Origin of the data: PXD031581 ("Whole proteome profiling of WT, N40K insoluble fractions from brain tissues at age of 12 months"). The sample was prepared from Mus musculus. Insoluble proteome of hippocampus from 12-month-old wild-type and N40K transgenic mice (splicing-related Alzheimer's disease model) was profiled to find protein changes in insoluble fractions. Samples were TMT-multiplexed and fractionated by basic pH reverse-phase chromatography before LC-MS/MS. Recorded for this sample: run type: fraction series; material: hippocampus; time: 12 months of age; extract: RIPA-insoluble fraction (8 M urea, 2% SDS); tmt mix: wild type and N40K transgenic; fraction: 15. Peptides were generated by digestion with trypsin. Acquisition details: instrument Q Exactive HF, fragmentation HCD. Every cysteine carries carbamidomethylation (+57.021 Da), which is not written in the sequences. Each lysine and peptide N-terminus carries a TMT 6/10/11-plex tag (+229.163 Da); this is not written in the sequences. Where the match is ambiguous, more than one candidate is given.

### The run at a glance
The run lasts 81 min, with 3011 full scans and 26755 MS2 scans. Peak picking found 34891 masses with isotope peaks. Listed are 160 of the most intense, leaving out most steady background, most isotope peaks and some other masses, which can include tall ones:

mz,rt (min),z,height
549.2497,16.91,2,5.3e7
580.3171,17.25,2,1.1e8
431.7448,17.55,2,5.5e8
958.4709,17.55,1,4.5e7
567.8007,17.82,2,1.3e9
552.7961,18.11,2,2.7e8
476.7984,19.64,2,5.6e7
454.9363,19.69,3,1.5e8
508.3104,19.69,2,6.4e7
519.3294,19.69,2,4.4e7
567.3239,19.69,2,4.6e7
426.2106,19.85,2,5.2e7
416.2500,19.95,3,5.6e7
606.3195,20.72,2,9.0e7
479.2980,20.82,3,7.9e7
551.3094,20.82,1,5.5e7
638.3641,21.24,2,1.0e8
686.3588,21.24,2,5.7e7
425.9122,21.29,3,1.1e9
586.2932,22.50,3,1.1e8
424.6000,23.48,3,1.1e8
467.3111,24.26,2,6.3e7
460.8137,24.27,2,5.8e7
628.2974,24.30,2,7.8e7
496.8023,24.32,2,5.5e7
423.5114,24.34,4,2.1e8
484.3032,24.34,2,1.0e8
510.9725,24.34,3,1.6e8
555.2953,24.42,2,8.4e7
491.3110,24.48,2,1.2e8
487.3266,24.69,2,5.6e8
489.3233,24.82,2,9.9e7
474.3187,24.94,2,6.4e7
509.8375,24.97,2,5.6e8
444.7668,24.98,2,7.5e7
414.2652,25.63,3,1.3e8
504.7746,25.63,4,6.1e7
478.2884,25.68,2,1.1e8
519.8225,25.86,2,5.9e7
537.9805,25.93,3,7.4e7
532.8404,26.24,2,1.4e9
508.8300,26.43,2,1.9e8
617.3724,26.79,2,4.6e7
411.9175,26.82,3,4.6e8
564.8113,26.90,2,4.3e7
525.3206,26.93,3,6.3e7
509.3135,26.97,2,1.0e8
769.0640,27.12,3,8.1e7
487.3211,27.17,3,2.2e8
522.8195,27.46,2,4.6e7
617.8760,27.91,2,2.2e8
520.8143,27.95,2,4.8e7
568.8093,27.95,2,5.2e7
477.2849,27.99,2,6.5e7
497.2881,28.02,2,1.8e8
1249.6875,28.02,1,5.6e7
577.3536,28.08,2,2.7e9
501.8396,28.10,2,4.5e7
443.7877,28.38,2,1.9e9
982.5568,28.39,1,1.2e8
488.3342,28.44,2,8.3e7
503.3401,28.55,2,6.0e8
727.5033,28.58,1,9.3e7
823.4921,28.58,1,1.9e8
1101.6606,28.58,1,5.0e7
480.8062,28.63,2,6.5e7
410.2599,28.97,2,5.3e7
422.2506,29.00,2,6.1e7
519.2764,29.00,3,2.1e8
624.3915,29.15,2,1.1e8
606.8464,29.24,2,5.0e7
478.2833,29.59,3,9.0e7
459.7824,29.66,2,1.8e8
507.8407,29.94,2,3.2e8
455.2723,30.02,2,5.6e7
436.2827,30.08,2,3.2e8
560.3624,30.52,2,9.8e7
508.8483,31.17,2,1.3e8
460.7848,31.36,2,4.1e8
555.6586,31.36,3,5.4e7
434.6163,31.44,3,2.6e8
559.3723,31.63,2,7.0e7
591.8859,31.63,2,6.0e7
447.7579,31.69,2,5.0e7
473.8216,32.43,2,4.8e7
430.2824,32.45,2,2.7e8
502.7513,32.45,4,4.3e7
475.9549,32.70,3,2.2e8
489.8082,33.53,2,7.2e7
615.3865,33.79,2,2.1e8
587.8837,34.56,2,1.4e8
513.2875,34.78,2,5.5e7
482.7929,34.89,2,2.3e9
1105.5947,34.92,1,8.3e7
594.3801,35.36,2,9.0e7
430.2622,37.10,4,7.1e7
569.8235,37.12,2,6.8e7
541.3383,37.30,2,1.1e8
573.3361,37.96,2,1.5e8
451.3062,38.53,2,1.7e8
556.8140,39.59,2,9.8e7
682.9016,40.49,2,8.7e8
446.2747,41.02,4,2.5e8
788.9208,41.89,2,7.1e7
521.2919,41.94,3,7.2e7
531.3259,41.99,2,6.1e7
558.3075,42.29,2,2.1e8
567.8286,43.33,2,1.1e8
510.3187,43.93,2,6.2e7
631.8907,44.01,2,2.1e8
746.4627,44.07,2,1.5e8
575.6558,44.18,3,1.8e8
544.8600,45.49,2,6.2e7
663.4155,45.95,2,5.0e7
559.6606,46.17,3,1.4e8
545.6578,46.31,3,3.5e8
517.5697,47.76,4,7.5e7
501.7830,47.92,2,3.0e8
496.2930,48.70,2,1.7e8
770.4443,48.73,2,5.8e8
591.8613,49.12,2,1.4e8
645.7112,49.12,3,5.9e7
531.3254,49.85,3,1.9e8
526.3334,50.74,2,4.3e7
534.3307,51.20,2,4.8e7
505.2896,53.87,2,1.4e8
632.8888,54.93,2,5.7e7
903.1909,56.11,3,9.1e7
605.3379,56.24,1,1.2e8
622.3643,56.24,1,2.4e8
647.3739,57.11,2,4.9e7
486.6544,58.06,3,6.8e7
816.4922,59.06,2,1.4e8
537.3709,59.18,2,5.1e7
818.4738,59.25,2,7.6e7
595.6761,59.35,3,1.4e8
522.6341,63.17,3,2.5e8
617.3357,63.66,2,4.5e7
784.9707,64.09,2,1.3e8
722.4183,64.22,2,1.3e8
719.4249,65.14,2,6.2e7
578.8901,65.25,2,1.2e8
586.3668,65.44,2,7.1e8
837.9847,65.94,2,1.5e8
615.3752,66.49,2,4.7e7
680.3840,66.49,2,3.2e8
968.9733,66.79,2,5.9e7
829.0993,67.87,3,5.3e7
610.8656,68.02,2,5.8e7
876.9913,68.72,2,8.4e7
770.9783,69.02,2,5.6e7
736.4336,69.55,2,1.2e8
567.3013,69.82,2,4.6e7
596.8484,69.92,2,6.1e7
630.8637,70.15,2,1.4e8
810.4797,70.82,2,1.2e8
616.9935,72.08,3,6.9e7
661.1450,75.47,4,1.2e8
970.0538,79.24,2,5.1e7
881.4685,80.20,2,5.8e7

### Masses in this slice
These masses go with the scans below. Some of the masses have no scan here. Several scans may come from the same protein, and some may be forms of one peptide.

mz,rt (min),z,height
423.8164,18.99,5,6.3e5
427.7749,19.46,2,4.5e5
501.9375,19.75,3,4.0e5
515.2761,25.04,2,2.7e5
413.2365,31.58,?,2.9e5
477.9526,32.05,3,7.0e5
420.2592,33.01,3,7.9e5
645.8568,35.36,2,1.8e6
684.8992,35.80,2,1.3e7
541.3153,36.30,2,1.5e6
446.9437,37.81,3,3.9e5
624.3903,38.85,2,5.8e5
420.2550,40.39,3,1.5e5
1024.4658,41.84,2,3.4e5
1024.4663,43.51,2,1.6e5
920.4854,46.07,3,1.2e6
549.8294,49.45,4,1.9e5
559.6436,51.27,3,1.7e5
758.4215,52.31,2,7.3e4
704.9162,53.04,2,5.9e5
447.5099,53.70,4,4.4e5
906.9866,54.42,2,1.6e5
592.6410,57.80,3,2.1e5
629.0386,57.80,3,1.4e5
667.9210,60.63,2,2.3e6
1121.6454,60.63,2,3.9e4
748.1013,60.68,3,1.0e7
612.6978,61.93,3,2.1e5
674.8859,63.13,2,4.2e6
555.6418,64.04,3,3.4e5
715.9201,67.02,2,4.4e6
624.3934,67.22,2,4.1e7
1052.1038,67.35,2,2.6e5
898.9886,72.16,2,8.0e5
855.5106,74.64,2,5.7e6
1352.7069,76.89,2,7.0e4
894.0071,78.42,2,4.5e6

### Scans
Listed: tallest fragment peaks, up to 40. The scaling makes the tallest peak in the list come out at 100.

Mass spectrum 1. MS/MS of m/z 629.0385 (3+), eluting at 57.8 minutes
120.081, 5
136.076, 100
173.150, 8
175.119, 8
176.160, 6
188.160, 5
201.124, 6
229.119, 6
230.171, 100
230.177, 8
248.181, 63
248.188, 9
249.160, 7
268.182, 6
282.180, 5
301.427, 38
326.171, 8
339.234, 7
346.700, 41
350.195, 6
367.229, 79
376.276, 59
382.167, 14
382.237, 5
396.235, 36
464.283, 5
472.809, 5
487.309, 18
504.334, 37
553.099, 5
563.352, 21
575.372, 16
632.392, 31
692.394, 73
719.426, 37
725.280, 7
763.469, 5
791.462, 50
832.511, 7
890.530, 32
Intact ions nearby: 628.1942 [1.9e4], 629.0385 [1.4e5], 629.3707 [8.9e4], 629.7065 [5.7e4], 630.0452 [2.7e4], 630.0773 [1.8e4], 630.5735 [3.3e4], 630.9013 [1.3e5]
Peak annotations: 376.276 y1+, 504.334 y2+, 575.372 y3+, 632.392 y4+, 719.426 y5+, 832.511 y6+, 367.229 b1+, 464.283 b2+, 563.352 b3+, 282.180 b3++, 692.394 b4+, 346.700 b4++, 791.462 b5+, 396.235 b5++, 890.530 b6+, 487.309 y2-NH3+, 339.234 a1+, 763.469 a5+, 201.124 int LS, 229.119 int VE, 326.171 int PVE, 136.076 imm. Y, 230.171 tag ion
Putative IDs:
1. HPVEVVYLSGAQK, probability 99%

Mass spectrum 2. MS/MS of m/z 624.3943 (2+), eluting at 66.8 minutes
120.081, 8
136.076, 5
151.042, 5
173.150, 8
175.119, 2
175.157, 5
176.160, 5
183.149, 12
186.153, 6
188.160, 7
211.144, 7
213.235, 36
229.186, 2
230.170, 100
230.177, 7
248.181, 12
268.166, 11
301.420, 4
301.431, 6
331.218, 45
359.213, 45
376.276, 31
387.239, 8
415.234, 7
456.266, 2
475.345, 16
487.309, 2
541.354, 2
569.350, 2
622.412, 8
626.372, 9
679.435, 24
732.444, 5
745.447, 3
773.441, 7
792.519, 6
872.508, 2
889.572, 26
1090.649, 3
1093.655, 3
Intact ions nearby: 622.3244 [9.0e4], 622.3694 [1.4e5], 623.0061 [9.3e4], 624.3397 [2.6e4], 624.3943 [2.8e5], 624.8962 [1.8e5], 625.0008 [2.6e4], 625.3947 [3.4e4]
Peak annotations: 376.276 y1+, 475.345 y2+, 622.412 y3+, 679.435 y4+, 792.519 y5+, 889.572 y6+, 359.213 b1+, 456.266 b2+, 569.350 b3+, 626.372 b4+, 773.441 b5+, 872.508 b6+, 331.218 a1+, 541.354 a3+, 745.447 a5+, 183.149 int PL-CO, 211.144 int PL, 268.166 int PLG, 415.234 int PLGF, 120.081 imm. F, 230.170 tag ion
Putative IDs:
1. EPLGFVK, probability 99%

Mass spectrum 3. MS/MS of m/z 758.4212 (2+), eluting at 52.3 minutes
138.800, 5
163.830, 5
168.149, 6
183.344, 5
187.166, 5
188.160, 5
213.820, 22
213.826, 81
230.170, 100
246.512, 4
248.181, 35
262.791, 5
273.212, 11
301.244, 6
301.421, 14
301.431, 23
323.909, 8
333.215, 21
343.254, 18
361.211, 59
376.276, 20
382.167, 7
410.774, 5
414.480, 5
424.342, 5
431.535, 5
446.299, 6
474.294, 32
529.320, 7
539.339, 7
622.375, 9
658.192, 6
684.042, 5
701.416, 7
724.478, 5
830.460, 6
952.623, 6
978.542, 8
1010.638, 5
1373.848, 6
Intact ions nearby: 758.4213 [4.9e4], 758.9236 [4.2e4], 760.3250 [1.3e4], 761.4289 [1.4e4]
Peak annotations: 376.276 y1+, 539.339 y2+, 361.211 b1+, 474.294 b2+, 701.416 b4+, 830.460 b5+, 622.375 y3-CH4SO+, 978.542 y6-CH4SO+, 333.215 a1+, 446.299 a2+, 230.170 tag ion
Putative IDs:
1. MIVQEM[+15.9949]YK, probability 99%

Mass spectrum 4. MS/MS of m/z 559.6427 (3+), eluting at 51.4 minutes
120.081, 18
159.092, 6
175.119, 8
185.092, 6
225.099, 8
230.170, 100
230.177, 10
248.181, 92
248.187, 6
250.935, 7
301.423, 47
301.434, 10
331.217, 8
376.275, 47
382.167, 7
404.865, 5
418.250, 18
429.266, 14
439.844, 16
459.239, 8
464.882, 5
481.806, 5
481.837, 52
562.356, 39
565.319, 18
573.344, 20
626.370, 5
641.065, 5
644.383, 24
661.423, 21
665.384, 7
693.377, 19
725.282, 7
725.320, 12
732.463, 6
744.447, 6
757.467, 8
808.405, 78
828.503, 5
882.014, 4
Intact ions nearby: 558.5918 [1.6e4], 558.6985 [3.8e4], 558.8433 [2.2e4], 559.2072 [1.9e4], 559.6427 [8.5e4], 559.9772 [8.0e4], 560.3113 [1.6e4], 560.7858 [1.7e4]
Peak annotations: 376.275 y1+, 562.356 y2+, 661.423 y3+, 732.463 y4+, 331.217 b1+, 418.250 b2+, 565.319 b3+, 693.377 b4+, 808.405 b5+, 665.384 a4+, 120.081 imm. F, 159.092 imm. W, 230.170 tag ion
Putative IDs:
1. TSFQDHAVWK, probability 99%

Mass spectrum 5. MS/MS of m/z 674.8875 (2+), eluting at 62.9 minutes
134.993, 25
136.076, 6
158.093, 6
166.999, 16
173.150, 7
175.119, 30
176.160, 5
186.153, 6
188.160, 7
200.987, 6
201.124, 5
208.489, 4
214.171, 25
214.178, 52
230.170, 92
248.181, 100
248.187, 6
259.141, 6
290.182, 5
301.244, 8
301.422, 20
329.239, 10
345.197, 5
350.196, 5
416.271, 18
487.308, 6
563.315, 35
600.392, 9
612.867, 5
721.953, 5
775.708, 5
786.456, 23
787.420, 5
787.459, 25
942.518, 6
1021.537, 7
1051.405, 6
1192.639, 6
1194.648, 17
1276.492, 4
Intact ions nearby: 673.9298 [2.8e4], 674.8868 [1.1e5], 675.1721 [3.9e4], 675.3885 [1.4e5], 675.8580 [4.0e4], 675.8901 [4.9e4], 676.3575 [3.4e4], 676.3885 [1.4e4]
Peak annotations: 175.119 y1+, 563.315 y5+, 329.239 b1+, 416.271 b2+, 487.308 b3+, 600.392 b4+, 786.456 b6+, 158.093 y1-NH3+, 259.141 y2-NH3+, 301.244 a1+, 230.170 tag ion
Putative IDs:
1. VSALADLSSTR, probability 99%

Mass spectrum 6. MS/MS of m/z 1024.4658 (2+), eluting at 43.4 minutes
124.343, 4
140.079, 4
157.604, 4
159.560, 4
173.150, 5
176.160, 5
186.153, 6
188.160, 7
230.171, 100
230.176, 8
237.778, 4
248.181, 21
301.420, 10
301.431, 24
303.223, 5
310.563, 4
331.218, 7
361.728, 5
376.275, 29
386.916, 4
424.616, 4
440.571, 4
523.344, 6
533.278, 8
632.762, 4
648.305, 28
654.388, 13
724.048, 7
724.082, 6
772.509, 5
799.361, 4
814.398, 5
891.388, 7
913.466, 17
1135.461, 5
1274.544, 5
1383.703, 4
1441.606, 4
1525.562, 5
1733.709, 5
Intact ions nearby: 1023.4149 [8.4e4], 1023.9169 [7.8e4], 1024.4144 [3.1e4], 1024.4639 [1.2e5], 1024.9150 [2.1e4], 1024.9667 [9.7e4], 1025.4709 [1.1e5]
Peak annotations: 376.275 y1+, 523.344 y2+, 654.388 y3+, 913.466 y6+, 331.218 b1+, 533.278 b3+, 648.305 b4+, 891.388 b6+, 1135.461 b8+, 303.223 a1+, 230.171 tag ion
Putative IDs:
1. TSDDNEEN[+0.9840]GSDMFK, probability 90%

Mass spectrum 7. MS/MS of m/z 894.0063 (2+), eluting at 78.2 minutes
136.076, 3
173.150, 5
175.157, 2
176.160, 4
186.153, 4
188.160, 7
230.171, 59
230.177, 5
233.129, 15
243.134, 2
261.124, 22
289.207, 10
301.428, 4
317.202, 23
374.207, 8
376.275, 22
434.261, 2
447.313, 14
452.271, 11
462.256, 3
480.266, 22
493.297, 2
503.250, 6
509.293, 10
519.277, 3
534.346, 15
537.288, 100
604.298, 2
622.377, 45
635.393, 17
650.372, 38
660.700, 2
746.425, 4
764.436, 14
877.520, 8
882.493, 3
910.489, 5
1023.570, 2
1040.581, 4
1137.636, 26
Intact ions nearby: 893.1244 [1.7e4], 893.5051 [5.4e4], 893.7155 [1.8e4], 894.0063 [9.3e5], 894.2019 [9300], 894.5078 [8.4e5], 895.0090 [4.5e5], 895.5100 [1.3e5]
Peak annotations: 376.275 y1+, 447.313 y2+, 534.346 y3+, 635.393 y4+, 764.436 y5+, 877.520 y6+, 1040.581 y7+, 1137.636 y8+, 317.202 b1+, 480.266 b2+, 537.288 b3+, 650.372 b4+, 910.489 b6+, 1023.570 b7+, 746.425 y5-H2O+, 462.256 b2-H2O+, 519.277 b3-H2O+, 289.207 a1+, 452.271 a2+, 509.293 a3+, 622.377 a4+, 882.493 a6+, 233.129 int PY-CO, 243.134 int IE, 261.124 int PY, 374.207 int IPY, 503.250 int PYIE, 604.298 int PYIET, 136.076 imm. Y, 230.171 tag ion
Putative IDs:
1. SYGIPYIETSAK, probability 99%

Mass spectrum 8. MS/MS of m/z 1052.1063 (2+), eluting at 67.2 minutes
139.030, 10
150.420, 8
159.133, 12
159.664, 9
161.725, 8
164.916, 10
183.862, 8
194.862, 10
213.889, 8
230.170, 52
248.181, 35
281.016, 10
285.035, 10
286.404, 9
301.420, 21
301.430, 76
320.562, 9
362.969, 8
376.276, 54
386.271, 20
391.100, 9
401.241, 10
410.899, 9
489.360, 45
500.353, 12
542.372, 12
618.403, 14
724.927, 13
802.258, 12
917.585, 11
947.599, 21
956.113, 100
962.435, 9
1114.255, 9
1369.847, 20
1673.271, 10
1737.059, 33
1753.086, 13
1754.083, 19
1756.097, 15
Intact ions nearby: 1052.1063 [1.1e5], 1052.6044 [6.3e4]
Peak annotations: no ion series assigned
Putative IDs: unassigned

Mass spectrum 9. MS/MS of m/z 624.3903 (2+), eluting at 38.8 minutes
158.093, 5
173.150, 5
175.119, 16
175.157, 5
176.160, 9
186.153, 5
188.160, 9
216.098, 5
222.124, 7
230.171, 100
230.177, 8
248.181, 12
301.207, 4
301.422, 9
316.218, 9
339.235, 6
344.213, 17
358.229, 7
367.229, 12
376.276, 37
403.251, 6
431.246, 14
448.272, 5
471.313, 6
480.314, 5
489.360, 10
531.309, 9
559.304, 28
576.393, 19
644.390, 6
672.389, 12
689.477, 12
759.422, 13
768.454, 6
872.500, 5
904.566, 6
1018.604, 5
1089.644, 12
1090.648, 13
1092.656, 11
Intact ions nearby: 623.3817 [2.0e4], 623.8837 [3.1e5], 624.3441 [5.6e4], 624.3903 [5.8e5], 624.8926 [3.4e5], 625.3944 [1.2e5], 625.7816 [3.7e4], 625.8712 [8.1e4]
Peak annotations: 376.276 y1+, 489.360 y2+, 576.393 y3+, 689.477 y4+, 904.566 y6+, 344.213 b1+, 431.246 b2+, 559.304 b3+, 672.389 b4+, 759.422 b5+, 872.500 b6+, 316.218 a1+, 403.251 a2+, 531.309 a3+, 644.390 a4+, 216.098 int SQ, 230.171 tag ion
Putative IDs:
1. NSQLSLK, probability 99%

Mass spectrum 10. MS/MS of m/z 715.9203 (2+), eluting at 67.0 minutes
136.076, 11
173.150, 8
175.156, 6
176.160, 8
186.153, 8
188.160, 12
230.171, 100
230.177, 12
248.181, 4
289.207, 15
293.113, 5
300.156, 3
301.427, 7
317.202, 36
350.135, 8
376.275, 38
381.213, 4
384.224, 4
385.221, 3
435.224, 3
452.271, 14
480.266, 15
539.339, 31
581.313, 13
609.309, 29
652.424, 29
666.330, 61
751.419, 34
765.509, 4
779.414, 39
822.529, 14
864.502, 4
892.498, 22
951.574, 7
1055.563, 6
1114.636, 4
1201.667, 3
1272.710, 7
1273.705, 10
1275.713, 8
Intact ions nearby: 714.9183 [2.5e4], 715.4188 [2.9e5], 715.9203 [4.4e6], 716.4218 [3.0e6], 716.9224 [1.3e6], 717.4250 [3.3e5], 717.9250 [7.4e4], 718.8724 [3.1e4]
Peak annotations: 376.275 y1+, 539.339 y2+, 652.424 y3+, 765.509 y4+, 822.529 y5+, 951.574 y6+, 1114.636 y7+, 317.202 b1+, 480.266 b2+, 609.309 b3+, 666.330 b4+, 779.414 b5+, 892.498 b6+, 1055.563 b7+, 289.207 a1+, 452.271 a2+, 581.313 a3+, 751.419 a5+, 864.502 a6+, 293.113 int YE, 300.156 int EGI, 350.135 int YEG, 136.076 imm. Y, 230.171 tag ion
Putative IDs:
1. SYEGILYK, probability 99%

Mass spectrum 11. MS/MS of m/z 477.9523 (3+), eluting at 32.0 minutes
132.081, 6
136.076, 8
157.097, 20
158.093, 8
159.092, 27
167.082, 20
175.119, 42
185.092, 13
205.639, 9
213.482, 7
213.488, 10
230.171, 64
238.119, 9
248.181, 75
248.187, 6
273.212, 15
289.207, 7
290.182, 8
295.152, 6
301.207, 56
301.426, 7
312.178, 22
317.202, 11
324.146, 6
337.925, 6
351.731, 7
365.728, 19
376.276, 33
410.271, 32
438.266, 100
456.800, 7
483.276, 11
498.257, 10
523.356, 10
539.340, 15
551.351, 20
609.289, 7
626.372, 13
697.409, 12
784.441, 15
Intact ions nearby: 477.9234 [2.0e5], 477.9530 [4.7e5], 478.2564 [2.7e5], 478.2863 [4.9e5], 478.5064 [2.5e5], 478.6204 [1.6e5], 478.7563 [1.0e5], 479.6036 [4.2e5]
Peak annotations: 376.276 y1+, 539.340 y2+, 626.372 y3+, 697.409 y4+, 784.441 y5+, 301.207 b1+, 438.266 b2+, 551.351 b3+, 273.212 a1+, 410.271 a2+, 523.356 a3+, 157.097 int PS-CO, 167.082 int PS-H2O, 185.092 int PS, 136.076 imm. Y, 230.171 tag ion
Putative IDs:
1. AHIPSASYK, probability 99%

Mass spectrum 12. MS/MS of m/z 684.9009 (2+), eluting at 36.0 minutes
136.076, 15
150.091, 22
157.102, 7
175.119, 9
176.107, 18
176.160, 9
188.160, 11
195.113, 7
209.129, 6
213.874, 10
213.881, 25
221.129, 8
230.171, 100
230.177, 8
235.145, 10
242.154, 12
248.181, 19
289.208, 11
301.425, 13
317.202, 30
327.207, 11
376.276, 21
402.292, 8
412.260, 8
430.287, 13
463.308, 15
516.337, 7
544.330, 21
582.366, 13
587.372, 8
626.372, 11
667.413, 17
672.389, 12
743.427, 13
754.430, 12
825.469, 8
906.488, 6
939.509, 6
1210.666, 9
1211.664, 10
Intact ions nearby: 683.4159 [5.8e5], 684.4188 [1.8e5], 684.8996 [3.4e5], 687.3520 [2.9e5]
Peak annotations: 376.276 y1+, 463.308 y2+, 626.372 y3+, 754.430 y5+, 825.469 y6+, 939.509 y7+, 317.202 b1+, 430.287 b2+, 544.330 b3+, 672.389 b5+, 743.427 b6+, 906.488 b7+, 289.208 a1+, 402.292 a2+, 516.337 a3+, 136.076 imm. Y, 230.171 tag ion
Putative IDs:
1. SLNAGAYSK, probability 99%

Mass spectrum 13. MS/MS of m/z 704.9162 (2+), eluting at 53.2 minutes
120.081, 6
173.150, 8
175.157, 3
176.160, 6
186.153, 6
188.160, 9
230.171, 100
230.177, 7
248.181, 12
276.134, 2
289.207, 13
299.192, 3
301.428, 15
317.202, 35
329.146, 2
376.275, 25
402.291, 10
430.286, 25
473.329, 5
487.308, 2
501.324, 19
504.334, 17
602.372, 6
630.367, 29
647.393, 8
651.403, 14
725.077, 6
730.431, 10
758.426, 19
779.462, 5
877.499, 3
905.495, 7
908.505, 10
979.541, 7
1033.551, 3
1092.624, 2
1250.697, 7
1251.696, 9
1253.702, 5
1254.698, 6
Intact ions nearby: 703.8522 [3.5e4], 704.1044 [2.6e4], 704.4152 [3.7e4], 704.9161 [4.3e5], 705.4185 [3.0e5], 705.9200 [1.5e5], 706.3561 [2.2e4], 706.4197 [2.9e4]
Peak annotations: 376.275 y1+, 504.334 y2+, 651.403 y3+, 779.462 y4+, 908.505 y5+, 979.541 y6+, 1092.624 y7+, 317.202 b1+, 430.286 b2+, 501.324 b3+, 630.367 b4+, 758.426 b5+, 905.495 b6+, 1033.551 b7+, 487.308 y2-NH3+, 289.207 a1+, 402.291 a2+, 473.329 a3+, 602.372 a4+, 730.431 a5+, 877.499 a6+, 276.134 int QF, 329.146 int AEQ, 120.081 imm. F, 230.171 tag ion
Putative IDs:
1. SLAEQFQK, probability 99%

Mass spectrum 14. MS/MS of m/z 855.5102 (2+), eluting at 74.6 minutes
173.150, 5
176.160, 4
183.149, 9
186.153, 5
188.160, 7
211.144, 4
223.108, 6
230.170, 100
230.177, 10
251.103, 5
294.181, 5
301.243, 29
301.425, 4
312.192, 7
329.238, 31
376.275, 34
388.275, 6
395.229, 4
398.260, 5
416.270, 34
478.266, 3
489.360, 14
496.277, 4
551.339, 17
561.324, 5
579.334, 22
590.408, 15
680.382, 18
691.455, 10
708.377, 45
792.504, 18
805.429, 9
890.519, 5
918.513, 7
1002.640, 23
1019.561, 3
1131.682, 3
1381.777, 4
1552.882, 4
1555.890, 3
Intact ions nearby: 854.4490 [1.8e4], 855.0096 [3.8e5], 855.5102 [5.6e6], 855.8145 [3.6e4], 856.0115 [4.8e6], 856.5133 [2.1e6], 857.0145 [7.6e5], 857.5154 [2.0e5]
Peak annotations: 376.275 y1+, 489.360 y2+, 590.408 y3+, 691.455 y4+, 792.504 y5+, 1002.640 y7+, 1131.682 y8+, 1381.777 y10+, 329.238 b1+, 416.270 b2+, 579.334 b3+, 708.377 b4+, 805.429 b5+, 918.513 b6+, 1019.561 b7+, 398.260 b2-H2O+, 561.324 b3-H2O+, 301.243 a1+, 388.275 a2+, 551.339 a3+, 680.382 a4+, 890.519 a6+, 183.149 int PI-CO, 211.144 int PI, 223.108 int SY-CO, 251.103 int SY, 294.181 int PIT-H2O, 312.192 int PIT, 230.170 tag ion
Putative IDs:
1. VSYEPITTTLK, probability 99%

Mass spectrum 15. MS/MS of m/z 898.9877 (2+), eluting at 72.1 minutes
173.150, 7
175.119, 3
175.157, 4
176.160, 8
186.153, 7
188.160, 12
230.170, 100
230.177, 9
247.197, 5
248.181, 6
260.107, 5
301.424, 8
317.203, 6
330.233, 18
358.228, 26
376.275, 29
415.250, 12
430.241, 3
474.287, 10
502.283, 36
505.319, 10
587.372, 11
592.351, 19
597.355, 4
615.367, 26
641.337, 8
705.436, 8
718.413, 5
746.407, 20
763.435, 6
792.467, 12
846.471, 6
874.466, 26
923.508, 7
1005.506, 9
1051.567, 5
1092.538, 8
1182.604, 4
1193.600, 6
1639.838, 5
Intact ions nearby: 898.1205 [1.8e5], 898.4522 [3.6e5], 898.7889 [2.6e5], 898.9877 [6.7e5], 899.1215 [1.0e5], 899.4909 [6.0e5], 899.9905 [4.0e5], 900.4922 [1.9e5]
Peak annotations: 376.275 y1+, 505.319 y2+, 592.351 y3+, 705.436 y4+, 792.467 y5+, 923.508 y6+, 1051.567 y7+, 1182.604 y8+, 358.228 b1+, 415.250 b2+, 502.283 b3+, 615.367 b4+, 746.407 b5+, 874.466 b6+, 1005.506 b7+, 1092.538 b8+, 597.355 b4-H2O+, 330.233 a1+, 474.287 a3+, 587.372 a4+, 718.413 a5+, 846.471 a6+, 260.107 int MQ, 230.170 tag ion
Putative IDs:
1. QGSLMQMSLSEK, probability 99%

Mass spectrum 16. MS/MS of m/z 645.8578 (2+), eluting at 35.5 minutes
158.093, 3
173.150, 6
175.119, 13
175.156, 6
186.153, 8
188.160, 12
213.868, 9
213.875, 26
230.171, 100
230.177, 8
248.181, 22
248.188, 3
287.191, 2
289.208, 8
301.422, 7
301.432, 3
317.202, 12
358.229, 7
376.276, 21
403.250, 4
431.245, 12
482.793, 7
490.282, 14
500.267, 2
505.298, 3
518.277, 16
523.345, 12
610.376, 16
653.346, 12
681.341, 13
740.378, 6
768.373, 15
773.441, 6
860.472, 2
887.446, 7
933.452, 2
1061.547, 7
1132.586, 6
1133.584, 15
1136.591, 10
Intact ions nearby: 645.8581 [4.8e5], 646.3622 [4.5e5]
Peak annotations: 376.276 y1+, 523.345 y2+, 610.376 y3+, 773.441 y4+, 860.472 y5+, 317.202 b1+, 431.245 b2+, 518.277 b3+, 681.341 b4+, 768.373 b5+, 500.267 b3-H2O+, 289.208 a1+, 403.250 a2+, 490.282 a3+, 653.346 a4+, 740.378 a5+, 230.171 tag ion
Putative IDs:
1. SNSYSFK, probability 99%

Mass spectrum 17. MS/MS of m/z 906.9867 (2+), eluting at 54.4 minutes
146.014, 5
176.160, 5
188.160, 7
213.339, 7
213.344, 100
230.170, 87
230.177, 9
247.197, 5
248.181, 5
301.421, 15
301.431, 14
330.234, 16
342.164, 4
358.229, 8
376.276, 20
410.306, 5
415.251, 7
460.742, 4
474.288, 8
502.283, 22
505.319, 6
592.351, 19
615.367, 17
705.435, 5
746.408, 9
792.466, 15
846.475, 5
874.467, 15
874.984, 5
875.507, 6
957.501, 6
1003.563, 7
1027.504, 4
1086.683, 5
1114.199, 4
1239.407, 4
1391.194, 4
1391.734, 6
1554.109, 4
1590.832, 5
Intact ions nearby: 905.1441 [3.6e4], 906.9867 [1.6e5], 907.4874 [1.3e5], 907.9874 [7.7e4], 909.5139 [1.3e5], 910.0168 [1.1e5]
Against scan 15, this peptide measures about 16.00 Da heavier. The peaks in common include scan 15's b4+, b5+, b6+, y1+, y2+, y3+, y4+ and y5+.
Peak annotations: 376.276 y1+, 505.319 y2+, 592.351 y3+, 705.435 y4+, 792.466 y5+, 358.229 b1+, 415.251 b2+, 502.283 b3+, 615.367 b4+, 746.408 b5+, 874.467 b6+, 875.507 y6-CH4SO+, 1003.563 y7-CH4SO+, 1391.734 y11-CH4SO+, 957.501 b7-CH4SO+, 330.234 a1+, 474.288 a3+, 846.475 a6+, 874.984 parent-CH4SO++, 230.170 tag ion
Putative IDs:
1. QGSLMQM[+15.9949]SLSEK, probability 99%

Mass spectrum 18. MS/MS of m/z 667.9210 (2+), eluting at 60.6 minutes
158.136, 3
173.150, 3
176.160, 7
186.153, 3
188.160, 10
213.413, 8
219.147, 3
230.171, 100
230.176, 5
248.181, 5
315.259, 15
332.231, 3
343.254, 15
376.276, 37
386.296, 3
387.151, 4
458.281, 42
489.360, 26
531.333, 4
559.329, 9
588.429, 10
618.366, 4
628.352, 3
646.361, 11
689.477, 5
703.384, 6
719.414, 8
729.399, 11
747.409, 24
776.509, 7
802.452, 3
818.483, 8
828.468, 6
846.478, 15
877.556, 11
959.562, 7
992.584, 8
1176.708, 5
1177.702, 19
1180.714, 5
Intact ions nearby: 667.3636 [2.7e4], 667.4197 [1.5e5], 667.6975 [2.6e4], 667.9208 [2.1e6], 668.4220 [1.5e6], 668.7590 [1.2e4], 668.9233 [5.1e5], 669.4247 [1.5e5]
Peak annotations: 376.276 y1+, 489.360 y2+, 588.429 y3+, 689.477 y4+, 776.509 y5+, 877.556 y6+, 992.584 y7+, 343.254 b1+, 458.281 b2+, 559.329 b3+, 646.361 b4+, 747.409 b5+, 846.478 b6+, 959.562 b7+, 628.352 b4-H2O+, 729.399 b5-H2O+, 828.468 b6-H2O+, 315.259 a1+, 531.333 a3+, 618.366 a4+, 719.414 a5+, 818.483 a6+, 230.171 tag ion
Putative IDs:
1. LDTSTVLK, probability 99%

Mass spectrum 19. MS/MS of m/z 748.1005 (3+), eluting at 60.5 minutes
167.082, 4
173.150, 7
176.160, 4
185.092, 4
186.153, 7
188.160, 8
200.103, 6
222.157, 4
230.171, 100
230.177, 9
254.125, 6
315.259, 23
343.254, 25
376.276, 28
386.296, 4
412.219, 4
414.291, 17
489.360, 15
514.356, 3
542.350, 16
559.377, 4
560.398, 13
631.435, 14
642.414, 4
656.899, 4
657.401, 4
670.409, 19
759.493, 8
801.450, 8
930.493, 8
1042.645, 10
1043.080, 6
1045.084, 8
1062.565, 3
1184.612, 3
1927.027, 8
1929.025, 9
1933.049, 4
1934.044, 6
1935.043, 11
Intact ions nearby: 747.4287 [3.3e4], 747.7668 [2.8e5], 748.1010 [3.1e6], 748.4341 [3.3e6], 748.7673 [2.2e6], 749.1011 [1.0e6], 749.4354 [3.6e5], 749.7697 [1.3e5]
Peak annotations: 376.276 y1+, 489.360 y2+, 560.398 y3+, 631.435 y4+, 759.493 y5+, 1042.645 y8+, 656.899 y10++, 343.254 b1+, 414.291 b2+, 542.350 b3+, 670.409 b4+, 801.450 b5+, 930.493 b6+, 315.259 a1+, 386.296 a2+, 514.356 a3+, 642.414 a4+, 167.082 int PS-H2O, 185.092 int PS, 200.103 int AQ, 412.219 int PSVQ, 230.171 tag ion, 657.401 y10++ isotope
Putative IDs:
1. LAQQMENRPSVQAALK, probability 99%

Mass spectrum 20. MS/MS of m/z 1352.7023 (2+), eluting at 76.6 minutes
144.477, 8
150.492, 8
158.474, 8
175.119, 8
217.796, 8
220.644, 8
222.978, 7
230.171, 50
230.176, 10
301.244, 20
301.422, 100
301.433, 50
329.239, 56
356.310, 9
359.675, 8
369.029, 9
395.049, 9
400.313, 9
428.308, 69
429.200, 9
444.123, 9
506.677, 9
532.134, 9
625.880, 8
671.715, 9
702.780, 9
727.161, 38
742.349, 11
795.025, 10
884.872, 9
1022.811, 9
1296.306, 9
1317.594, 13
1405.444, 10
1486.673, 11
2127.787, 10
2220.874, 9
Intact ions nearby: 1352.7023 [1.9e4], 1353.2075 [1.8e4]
Peak annotations: no ion series assigned
Putative IDs: no peptide assigned

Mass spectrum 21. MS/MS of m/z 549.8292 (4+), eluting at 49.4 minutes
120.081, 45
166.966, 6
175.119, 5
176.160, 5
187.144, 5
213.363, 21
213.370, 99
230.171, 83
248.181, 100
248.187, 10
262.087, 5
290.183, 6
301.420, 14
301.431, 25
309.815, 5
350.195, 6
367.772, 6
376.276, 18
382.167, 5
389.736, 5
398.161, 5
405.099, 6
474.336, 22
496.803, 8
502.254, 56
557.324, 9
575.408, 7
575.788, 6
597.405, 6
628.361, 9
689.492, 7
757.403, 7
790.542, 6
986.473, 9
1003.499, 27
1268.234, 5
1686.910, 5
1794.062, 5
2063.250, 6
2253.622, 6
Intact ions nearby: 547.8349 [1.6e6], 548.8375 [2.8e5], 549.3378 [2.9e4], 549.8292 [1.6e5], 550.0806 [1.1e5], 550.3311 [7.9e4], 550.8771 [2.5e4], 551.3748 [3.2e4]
Peak annotations: 376.276 y1+, 474.336 y4++, 597.405 y6++, 1003.499 b7+, 502.254 b7++, 575.788 b8++, 557.324 b3-NH3+, 628.361 b4-NH3+, 757.403 b5-NH3+, 986.473 b7-NH3+, 120.081 imm. F, 230.171 tag ion
Putative IDs:
1. RTSAENDFVTIKK, probability 80%

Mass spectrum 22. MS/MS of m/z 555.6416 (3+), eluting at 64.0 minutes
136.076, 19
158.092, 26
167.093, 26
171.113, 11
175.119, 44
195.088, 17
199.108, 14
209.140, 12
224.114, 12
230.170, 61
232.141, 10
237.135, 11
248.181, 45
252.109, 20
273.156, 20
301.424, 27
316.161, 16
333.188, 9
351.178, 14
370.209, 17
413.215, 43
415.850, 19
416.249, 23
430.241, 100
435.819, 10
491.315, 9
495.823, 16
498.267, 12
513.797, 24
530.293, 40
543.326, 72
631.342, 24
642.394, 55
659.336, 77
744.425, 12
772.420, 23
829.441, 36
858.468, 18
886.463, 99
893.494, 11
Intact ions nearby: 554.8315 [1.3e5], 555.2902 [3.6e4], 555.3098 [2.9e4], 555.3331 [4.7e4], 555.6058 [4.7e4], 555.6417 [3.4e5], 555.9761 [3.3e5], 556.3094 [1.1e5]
Peak annotations: 175.119 y1+, 232.141 y2+, 333.188 y3+, 430.241 y4+, 543.326 y5+, 642.394 y6+, 893.494 y9+, 416.249 b1+, 530.293 b2+, 659.336 b3+, 772.420 b4+, 829.441 b5+, 886.463 b6+, 158.092 y1-NH3+, 316.161 y3-NH3+, 413.215 y4-NH3+, 631.342 a3+, 744.425 a4+, 858.468 a6+, 167.093 int GH-CO, 171.113 int LG, 195.088 int GH, 199.108 int PT, 209.140 int HV-CO, 237.135 int HV, 252.109 int GGH, 351.178 int GGHV, 230.170 tag ion
Putative IDs:
1. WNELGGHVIPTGR, probability 99%

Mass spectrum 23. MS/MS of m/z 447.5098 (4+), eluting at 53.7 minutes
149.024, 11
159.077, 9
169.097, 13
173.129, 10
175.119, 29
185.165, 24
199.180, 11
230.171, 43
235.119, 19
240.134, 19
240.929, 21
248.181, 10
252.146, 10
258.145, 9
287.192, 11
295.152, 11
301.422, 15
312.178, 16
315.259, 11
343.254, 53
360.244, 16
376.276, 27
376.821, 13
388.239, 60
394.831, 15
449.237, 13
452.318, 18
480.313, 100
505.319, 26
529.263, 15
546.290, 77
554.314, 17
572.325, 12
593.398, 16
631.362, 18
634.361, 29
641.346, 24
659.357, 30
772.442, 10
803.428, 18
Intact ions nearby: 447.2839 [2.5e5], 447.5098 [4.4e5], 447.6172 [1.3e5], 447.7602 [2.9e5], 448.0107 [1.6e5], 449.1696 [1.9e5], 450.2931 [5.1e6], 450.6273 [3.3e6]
Peak annotations: 175.119 y1+, 312.178 y2+, 449.237 y3+, 546.290 y4+, 803.428 y7+, 287.192 b1+, 388.239 b2+, 572.325 b4+, 659.357 b5+, 772.442 b6+, 295.152 y2-NH3+, 529.263 y4-NH3+, 554.314 b4-H2O+, 641.346 b5-H2O+, 360.244 a2+, 631.362 a5+, 240.134 int VSA-H2O, 258.145 int VSA, 230.171 tag ion
Putative IDs:
1. GTPSSLLVSAVPHHR, probability 99%

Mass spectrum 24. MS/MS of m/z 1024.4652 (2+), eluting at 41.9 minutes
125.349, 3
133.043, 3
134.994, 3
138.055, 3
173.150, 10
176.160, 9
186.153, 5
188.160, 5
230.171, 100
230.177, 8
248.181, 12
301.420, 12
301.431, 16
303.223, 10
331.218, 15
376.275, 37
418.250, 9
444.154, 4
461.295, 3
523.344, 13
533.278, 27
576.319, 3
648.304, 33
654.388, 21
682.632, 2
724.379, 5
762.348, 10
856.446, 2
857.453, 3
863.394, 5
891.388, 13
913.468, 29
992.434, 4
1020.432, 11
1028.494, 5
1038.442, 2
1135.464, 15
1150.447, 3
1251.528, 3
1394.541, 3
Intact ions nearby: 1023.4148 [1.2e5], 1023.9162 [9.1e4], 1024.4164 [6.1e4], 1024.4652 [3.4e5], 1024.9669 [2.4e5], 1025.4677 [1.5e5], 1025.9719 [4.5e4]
Same precursor as scan 6, but 2 min earlier. Recurring here: scan 6's b3+, b4+, b6+, b8+, y1+, y2+, y3+ and y6+.
Peak annotations: 376.275 y1+, 523.344 y2+, 654.388 y3+, 856.446 y5+, 913.468 y6+, 1028.494 y7+, 331.218 b1+, 418.250 b2+, 533.278 b3+, 648.304 b4+, 762.348 b5+, 891.388 b6+, 1020.432 b7+, 1135.464 b8+, 1394.541 b11+, 303.223 a1+, 863.394 a6+, 992.434 a7+, 230.171 tag ion
Putative IDs:
1. TSDDNEEN[+0.9840]GSDMFK, probability 99%

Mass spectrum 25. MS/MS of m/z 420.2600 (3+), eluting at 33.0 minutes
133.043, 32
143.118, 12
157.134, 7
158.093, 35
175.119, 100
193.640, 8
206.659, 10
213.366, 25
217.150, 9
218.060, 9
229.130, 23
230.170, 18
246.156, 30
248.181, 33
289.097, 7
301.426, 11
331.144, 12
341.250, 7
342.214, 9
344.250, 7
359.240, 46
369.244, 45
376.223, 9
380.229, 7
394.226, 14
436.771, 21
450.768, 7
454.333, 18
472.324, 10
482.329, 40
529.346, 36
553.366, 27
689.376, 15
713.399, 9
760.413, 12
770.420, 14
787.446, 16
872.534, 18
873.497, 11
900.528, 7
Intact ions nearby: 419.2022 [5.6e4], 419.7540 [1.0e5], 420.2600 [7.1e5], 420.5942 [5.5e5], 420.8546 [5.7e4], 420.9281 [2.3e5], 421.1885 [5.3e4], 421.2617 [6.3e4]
Peak annotations: 175.119 y1+, 246.156 y2+, 359.240 y3+, 472.324 y4+, 529.346 y5+, 689.376 y6+, 760.413 y7+, 873.497 y8+, 193.640 b1++, 787.446 b5+, 394.226 b5++, 900.528 b6+, 450.768 b6++, 158.093 y1-NH3+, 229.130 y2-NH3+, 342.214 y3-NH3+, 482.329 b2-NH3+, 553.366 b3-NH3+, 713.399 b4-NH3+, 770.420 b5-NH3+, 872.534 a6+, 218.060 int CG, 289.097 int ACG, 331.144 int CGI, 133.043 imm. C(cam), 230.170 tag ion
Putative IDs:
1. RLACGIIAR, probability 99%

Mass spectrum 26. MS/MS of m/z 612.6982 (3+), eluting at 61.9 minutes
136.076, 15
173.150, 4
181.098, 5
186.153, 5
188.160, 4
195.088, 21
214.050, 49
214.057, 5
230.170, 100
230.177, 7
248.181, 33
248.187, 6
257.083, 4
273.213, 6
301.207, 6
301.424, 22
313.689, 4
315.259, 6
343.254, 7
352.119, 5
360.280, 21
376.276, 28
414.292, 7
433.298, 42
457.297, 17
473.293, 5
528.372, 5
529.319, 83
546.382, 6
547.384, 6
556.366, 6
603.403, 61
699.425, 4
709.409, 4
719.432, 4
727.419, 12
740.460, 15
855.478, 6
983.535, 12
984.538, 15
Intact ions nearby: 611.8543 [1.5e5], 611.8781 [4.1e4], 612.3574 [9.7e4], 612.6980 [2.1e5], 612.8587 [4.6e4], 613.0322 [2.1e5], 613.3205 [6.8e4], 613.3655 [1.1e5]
Peak annotations: 376.276 y1+, 433.298 y2+, 546.382 y3+, 603.403 y4+, 740.460 y5+, 301.207 b1+, 414.292 b2+, 529.319 b3+, 727.419 b5+, 855.478 b7+, 983.535 b8+, 528.372 y3-H2O+, 709.409 b5-H2O+, 273.213 a1+, 699.425 a5+, 195.088 int HG, 230.170 tag ion, 984.538 b8+ isotope
Putative IDs:
1. ALDPTAGQLHGLGK, probability 99%

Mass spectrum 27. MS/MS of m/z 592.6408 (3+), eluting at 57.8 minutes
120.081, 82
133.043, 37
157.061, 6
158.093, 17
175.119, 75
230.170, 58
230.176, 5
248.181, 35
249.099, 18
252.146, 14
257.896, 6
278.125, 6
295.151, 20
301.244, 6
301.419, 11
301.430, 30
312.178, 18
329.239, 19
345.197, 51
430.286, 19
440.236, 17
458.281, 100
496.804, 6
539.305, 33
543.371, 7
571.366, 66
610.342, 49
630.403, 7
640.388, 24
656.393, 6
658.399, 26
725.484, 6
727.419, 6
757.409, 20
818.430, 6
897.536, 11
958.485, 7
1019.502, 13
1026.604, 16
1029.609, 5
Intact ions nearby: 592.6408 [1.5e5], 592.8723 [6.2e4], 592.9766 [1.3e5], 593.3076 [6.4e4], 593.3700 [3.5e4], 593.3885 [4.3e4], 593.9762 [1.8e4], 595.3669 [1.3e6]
Peak annotations: 175.119 y1+, 312.178 y2+, 440.236 y3+, 539.305 y4+, 610.342 y5+, 757.409 y6+, 958.485 y8+, 345.197 b1+, 458.281 b2+, 571.366 b3+, 658.399 b4+, 818.430 b5+, 1019.502 b7+, 158.093 y1-NH3+, 295.151 y2-NH3+, 640.388 b4-H2O+, 430.286 a2+, 543.371 a3+, 630.403 a4+, 120.081 imm. F, 133.043 imm. C(cam), 230.170 tag ion
Putative IDs:
1. DLLSCSNFAVQHR, probability 99%

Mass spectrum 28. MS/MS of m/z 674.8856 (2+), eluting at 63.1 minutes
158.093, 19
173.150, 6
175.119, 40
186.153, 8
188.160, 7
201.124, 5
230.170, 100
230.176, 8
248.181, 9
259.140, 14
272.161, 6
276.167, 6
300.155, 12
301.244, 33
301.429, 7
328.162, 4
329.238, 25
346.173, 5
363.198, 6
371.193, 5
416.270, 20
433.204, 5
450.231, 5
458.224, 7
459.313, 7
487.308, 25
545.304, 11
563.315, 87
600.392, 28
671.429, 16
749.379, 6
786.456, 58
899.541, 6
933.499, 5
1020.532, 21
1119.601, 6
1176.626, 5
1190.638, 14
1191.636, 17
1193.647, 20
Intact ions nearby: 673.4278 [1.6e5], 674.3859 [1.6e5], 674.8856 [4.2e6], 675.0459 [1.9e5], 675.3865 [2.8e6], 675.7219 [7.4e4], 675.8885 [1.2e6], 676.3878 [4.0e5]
The same precursor as scan 5 and at about the same time. Shared peaks include that scan's b1+, b2+, b3+, b4+, b6+, y1+ and y5+.
Peak annotations: 175.119 y1+, 276.167 y2+, 363.198 y3+, 450.231 y4+, 563.315 y5+, 749.379 y7+, 933.499 y9+, 1020.532 y10+, 329.238 b1+, 416.270 b2+, 487.308 b3+, 600.392 b4+, 671.429 b5+, 786.456 b6+, 899.541 b7+, 158.093 y1-NH3+, 259.140 y2-NH3+, 346.173 y3-NH3+, 433.204 y4-NH3+, 545.304 y5-H2O+, 301.244 a1+, 459.313 a3+, 201.124 int LS, 272.161 int SAL, 300.155 int LAD, 371.193 int ALAD, 230.170 tag ion
Putative IDs:
1. VSALADLSSTR, probability 99%

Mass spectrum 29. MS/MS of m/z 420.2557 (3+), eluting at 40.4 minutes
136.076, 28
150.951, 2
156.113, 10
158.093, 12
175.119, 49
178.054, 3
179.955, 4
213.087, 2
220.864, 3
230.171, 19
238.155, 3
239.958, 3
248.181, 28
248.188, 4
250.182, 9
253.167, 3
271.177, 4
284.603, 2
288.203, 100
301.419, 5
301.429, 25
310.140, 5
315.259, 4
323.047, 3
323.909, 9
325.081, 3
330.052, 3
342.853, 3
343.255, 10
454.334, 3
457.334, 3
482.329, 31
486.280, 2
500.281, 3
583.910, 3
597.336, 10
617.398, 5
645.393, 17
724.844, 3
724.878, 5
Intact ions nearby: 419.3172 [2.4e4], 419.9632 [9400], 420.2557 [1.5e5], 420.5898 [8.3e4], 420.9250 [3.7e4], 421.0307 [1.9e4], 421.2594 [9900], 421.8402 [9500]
Peak annotations: 175.119 y1+, 288.203 y2+, 500.281 y4+, 597.336 y5+, 343.255 b1+, 250.182 b2++, 486.280 b6++, 158.093 y1-NH3+, 271.177 y2-NH3+, 482.329 b2-NH3+, 645.393 b3-NH3+, 315.259 a1+, 213.087 int PD, 310.140 int PPD, 136.076 imm. Y, 230.171 tag ion
Putative IDs:
1. LRYPPDIR, probability 90%

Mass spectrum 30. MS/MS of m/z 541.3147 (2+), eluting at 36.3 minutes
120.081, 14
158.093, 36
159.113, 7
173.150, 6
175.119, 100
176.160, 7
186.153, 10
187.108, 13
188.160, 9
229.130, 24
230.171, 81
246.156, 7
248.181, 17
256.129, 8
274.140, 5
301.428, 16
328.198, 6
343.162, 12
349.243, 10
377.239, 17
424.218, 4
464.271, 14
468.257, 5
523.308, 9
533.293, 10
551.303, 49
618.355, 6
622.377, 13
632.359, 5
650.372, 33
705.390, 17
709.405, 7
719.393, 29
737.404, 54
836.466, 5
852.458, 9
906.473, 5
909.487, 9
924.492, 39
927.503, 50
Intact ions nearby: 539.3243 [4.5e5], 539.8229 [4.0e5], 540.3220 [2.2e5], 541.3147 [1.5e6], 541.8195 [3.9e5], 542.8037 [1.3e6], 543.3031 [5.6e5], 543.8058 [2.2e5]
Peak annotations: 175.119 y1+, 246.156 y2+, 618.355 y6+, 705.390 y7+, 377.239 b1+, 464.271 b2+, 551.303 b3+, 650.372 b4+, 737.404 b5+, 836.466 b6+, 158.093 y1-NH3+, 229.130 y2-NH3+, 328.198 y3-NH3+, 533.293 b3-H2O+, 632.359 b4-H2O+, 719.393 b5-H2O+, 349.243 a1+, 523.308 a3+, 622.377 a4+, 709.405 a5+, 159.113 int SV-CO, 187.108 int SV, 256.129 int SSV-H2O, 274.140 int SSV, 120.081 imm. F, 230.171 tag ion
Putative IDs:
1. FSSVSVAR, probability 99%

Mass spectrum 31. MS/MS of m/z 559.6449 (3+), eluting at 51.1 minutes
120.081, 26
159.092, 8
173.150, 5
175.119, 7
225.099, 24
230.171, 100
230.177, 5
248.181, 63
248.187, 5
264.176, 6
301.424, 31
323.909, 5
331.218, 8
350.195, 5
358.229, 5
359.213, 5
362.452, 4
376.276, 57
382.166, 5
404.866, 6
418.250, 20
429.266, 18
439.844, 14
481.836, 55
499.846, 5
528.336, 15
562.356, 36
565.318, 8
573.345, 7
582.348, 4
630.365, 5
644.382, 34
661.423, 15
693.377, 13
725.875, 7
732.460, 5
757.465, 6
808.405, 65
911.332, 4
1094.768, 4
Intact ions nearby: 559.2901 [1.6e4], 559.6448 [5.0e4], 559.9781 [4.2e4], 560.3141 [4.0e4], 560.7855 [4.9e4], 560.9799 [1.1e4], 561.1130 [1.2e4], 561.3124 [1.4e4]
Same precursor as scan 4 and at about the same time. The peaks in common include that scan's b2+, b3+, b4+, b5+, y1+, y2+, y3+ and y4+.
Peak annotations: 376.276 y1+, 562.356 y2+, 661.423 y3+, 732.460 y4+, 331.218 b1+, 418.250 b2+, 565.318 b3+, 693.377 b4+, 808.405 b5+, 120.081 imm. F, 159.092 imm. W, 230.171 tag ion
Putative IDs:
1. TSFQDHAVWK, probability 99%

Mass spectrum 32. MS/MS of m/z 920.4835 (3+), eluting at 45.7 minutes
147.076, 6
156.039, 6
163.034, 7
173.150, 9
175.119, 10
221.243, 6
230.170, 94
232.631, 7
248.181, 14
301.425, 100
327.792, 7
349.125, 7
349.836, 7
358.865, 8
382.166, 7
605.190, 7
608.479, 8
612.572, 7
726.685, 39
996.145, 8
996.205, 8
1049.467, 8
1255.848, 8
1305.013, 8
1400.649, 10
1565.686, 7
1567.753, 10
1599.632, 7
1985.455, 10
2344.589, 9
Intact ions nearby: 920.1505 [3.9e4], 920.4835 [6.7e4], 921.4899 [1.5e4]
Peak annotations: no ion series assigned
Putative IDs: no peptide assigned

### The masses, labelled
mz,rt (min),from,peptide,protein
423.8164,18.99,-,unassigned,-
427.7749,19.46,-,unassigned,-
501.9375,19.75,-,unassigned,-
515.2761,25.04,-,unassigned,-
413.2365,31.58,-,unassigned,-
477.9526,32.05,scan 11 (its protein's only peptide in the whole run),AHIPSASYK,Stox2 (rests on one peptide)
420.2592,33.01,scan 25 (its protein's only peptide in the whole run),RLACGIIAR,Ccs (rests on one peptide)
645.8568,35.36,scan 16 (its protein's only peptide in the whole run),SNSYSFK,Nwd2 (rests on one peptide)
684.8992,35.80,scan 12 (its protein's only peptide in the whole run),SLNAGAYSK,Ppt1 (rests on one peptide)
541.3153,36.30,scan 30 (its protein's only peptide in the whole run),FSSVSVAR,"Krt75 (or a close relative), a contaminant (rests on one peptide)"
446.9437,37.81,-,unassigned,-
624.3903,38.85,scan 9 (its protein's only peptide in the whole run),NSQLSLK,Slc30a4 (or a close relative) (rests on one peptide)
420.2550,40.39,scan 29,LRYPPDIR,Sbf1
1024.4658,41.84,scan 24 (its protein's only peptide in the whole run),TSDDNEEN[+0.9840]GSDMFK,Itih5 (rests on one peptide)
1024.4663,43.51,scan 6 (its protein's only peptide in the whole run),TSDDNEEN[+0.9840]GSDMFK,Itih5 (rests on one peptide)
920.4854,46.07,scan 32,unassigned,-
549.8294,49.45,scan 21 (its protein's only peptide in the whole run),RTSAENDFVTIKK (uncertain),"Krt2 (or a close relative), a contaminant, if the peptide is right (rests on one peptide)"
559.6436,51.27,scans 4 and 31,TSFQDHAVWK,Armc8
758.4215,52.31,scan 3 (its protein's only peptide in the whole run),MIVQEM[+15.9949]YK,Nckipsd (rests on one peptide)
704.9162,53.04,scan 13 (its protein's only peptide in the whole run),SLAEQFQK,Usp54 (rests on one peptide)
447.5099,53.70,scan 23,GTPSSLLVSAVPHHR,Sbf1
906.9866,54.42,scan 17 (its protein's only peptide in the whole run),QGSLMQM[+15.9949]SLSEK,Rasgrf1 (rests on one peptide)
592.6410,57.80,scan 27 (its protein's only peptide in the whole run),DLLSCSNFAVQHR,Matn2 (rests on one peptide)
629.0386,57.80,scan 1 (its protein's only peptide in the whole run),HPVEVVYLSGAQK,Dhx32 (rests on one peptide)
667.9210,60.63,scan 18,LDTSTVLK,Col12a1
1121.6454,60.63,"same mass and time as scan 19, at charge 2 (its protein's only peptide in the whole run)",LAQQMENRPSVQAALK,Chtop (rests on one peptide)
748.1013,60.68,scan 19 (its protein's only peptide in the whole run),LAQQMENRPSVQAALK,Chtop (rests on one peptide)
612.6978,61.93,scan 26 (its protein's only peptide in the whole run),ALDPTAGQLHGLGK,Nup210 (rests on one peptide)
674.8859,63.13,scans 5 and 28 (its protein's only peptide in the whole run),VSALADLSSTR,Tsga10 (rests on one peptide)
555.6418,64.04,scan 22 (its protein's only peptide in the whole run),WNELGGHVIPTGR,Fig4 (rests on one peptide)
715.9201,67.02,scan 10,SYEGILYK,Sbf1
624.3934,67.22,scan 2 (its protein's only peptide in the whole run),EPLGFVK,Syp (rests on one peptide)
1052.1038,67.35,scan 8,unassigned,-
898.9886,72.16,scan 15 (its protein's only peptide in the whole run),QGSLMQMSLSEK,Rasgrf1 (rests on one peptide)
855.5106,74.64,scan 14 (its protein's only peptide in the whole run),VSYEPITTTLK,Scn2a (or a close relative) (rests on one peptide)
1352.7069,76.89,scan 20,unassigned,-
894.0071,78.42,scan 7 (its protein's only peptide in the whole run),SYGIPYIETSAK,Hras (rests on one peptide)

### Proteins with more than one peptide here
- Scans 10, 23 and 29: 3 peptides of Myotubularin-related protein 5 (Sbf1, Q6ZPE2). These scans cover residues 1014-1021, 1692-1706 and 1763-1770 of its 1867 residues.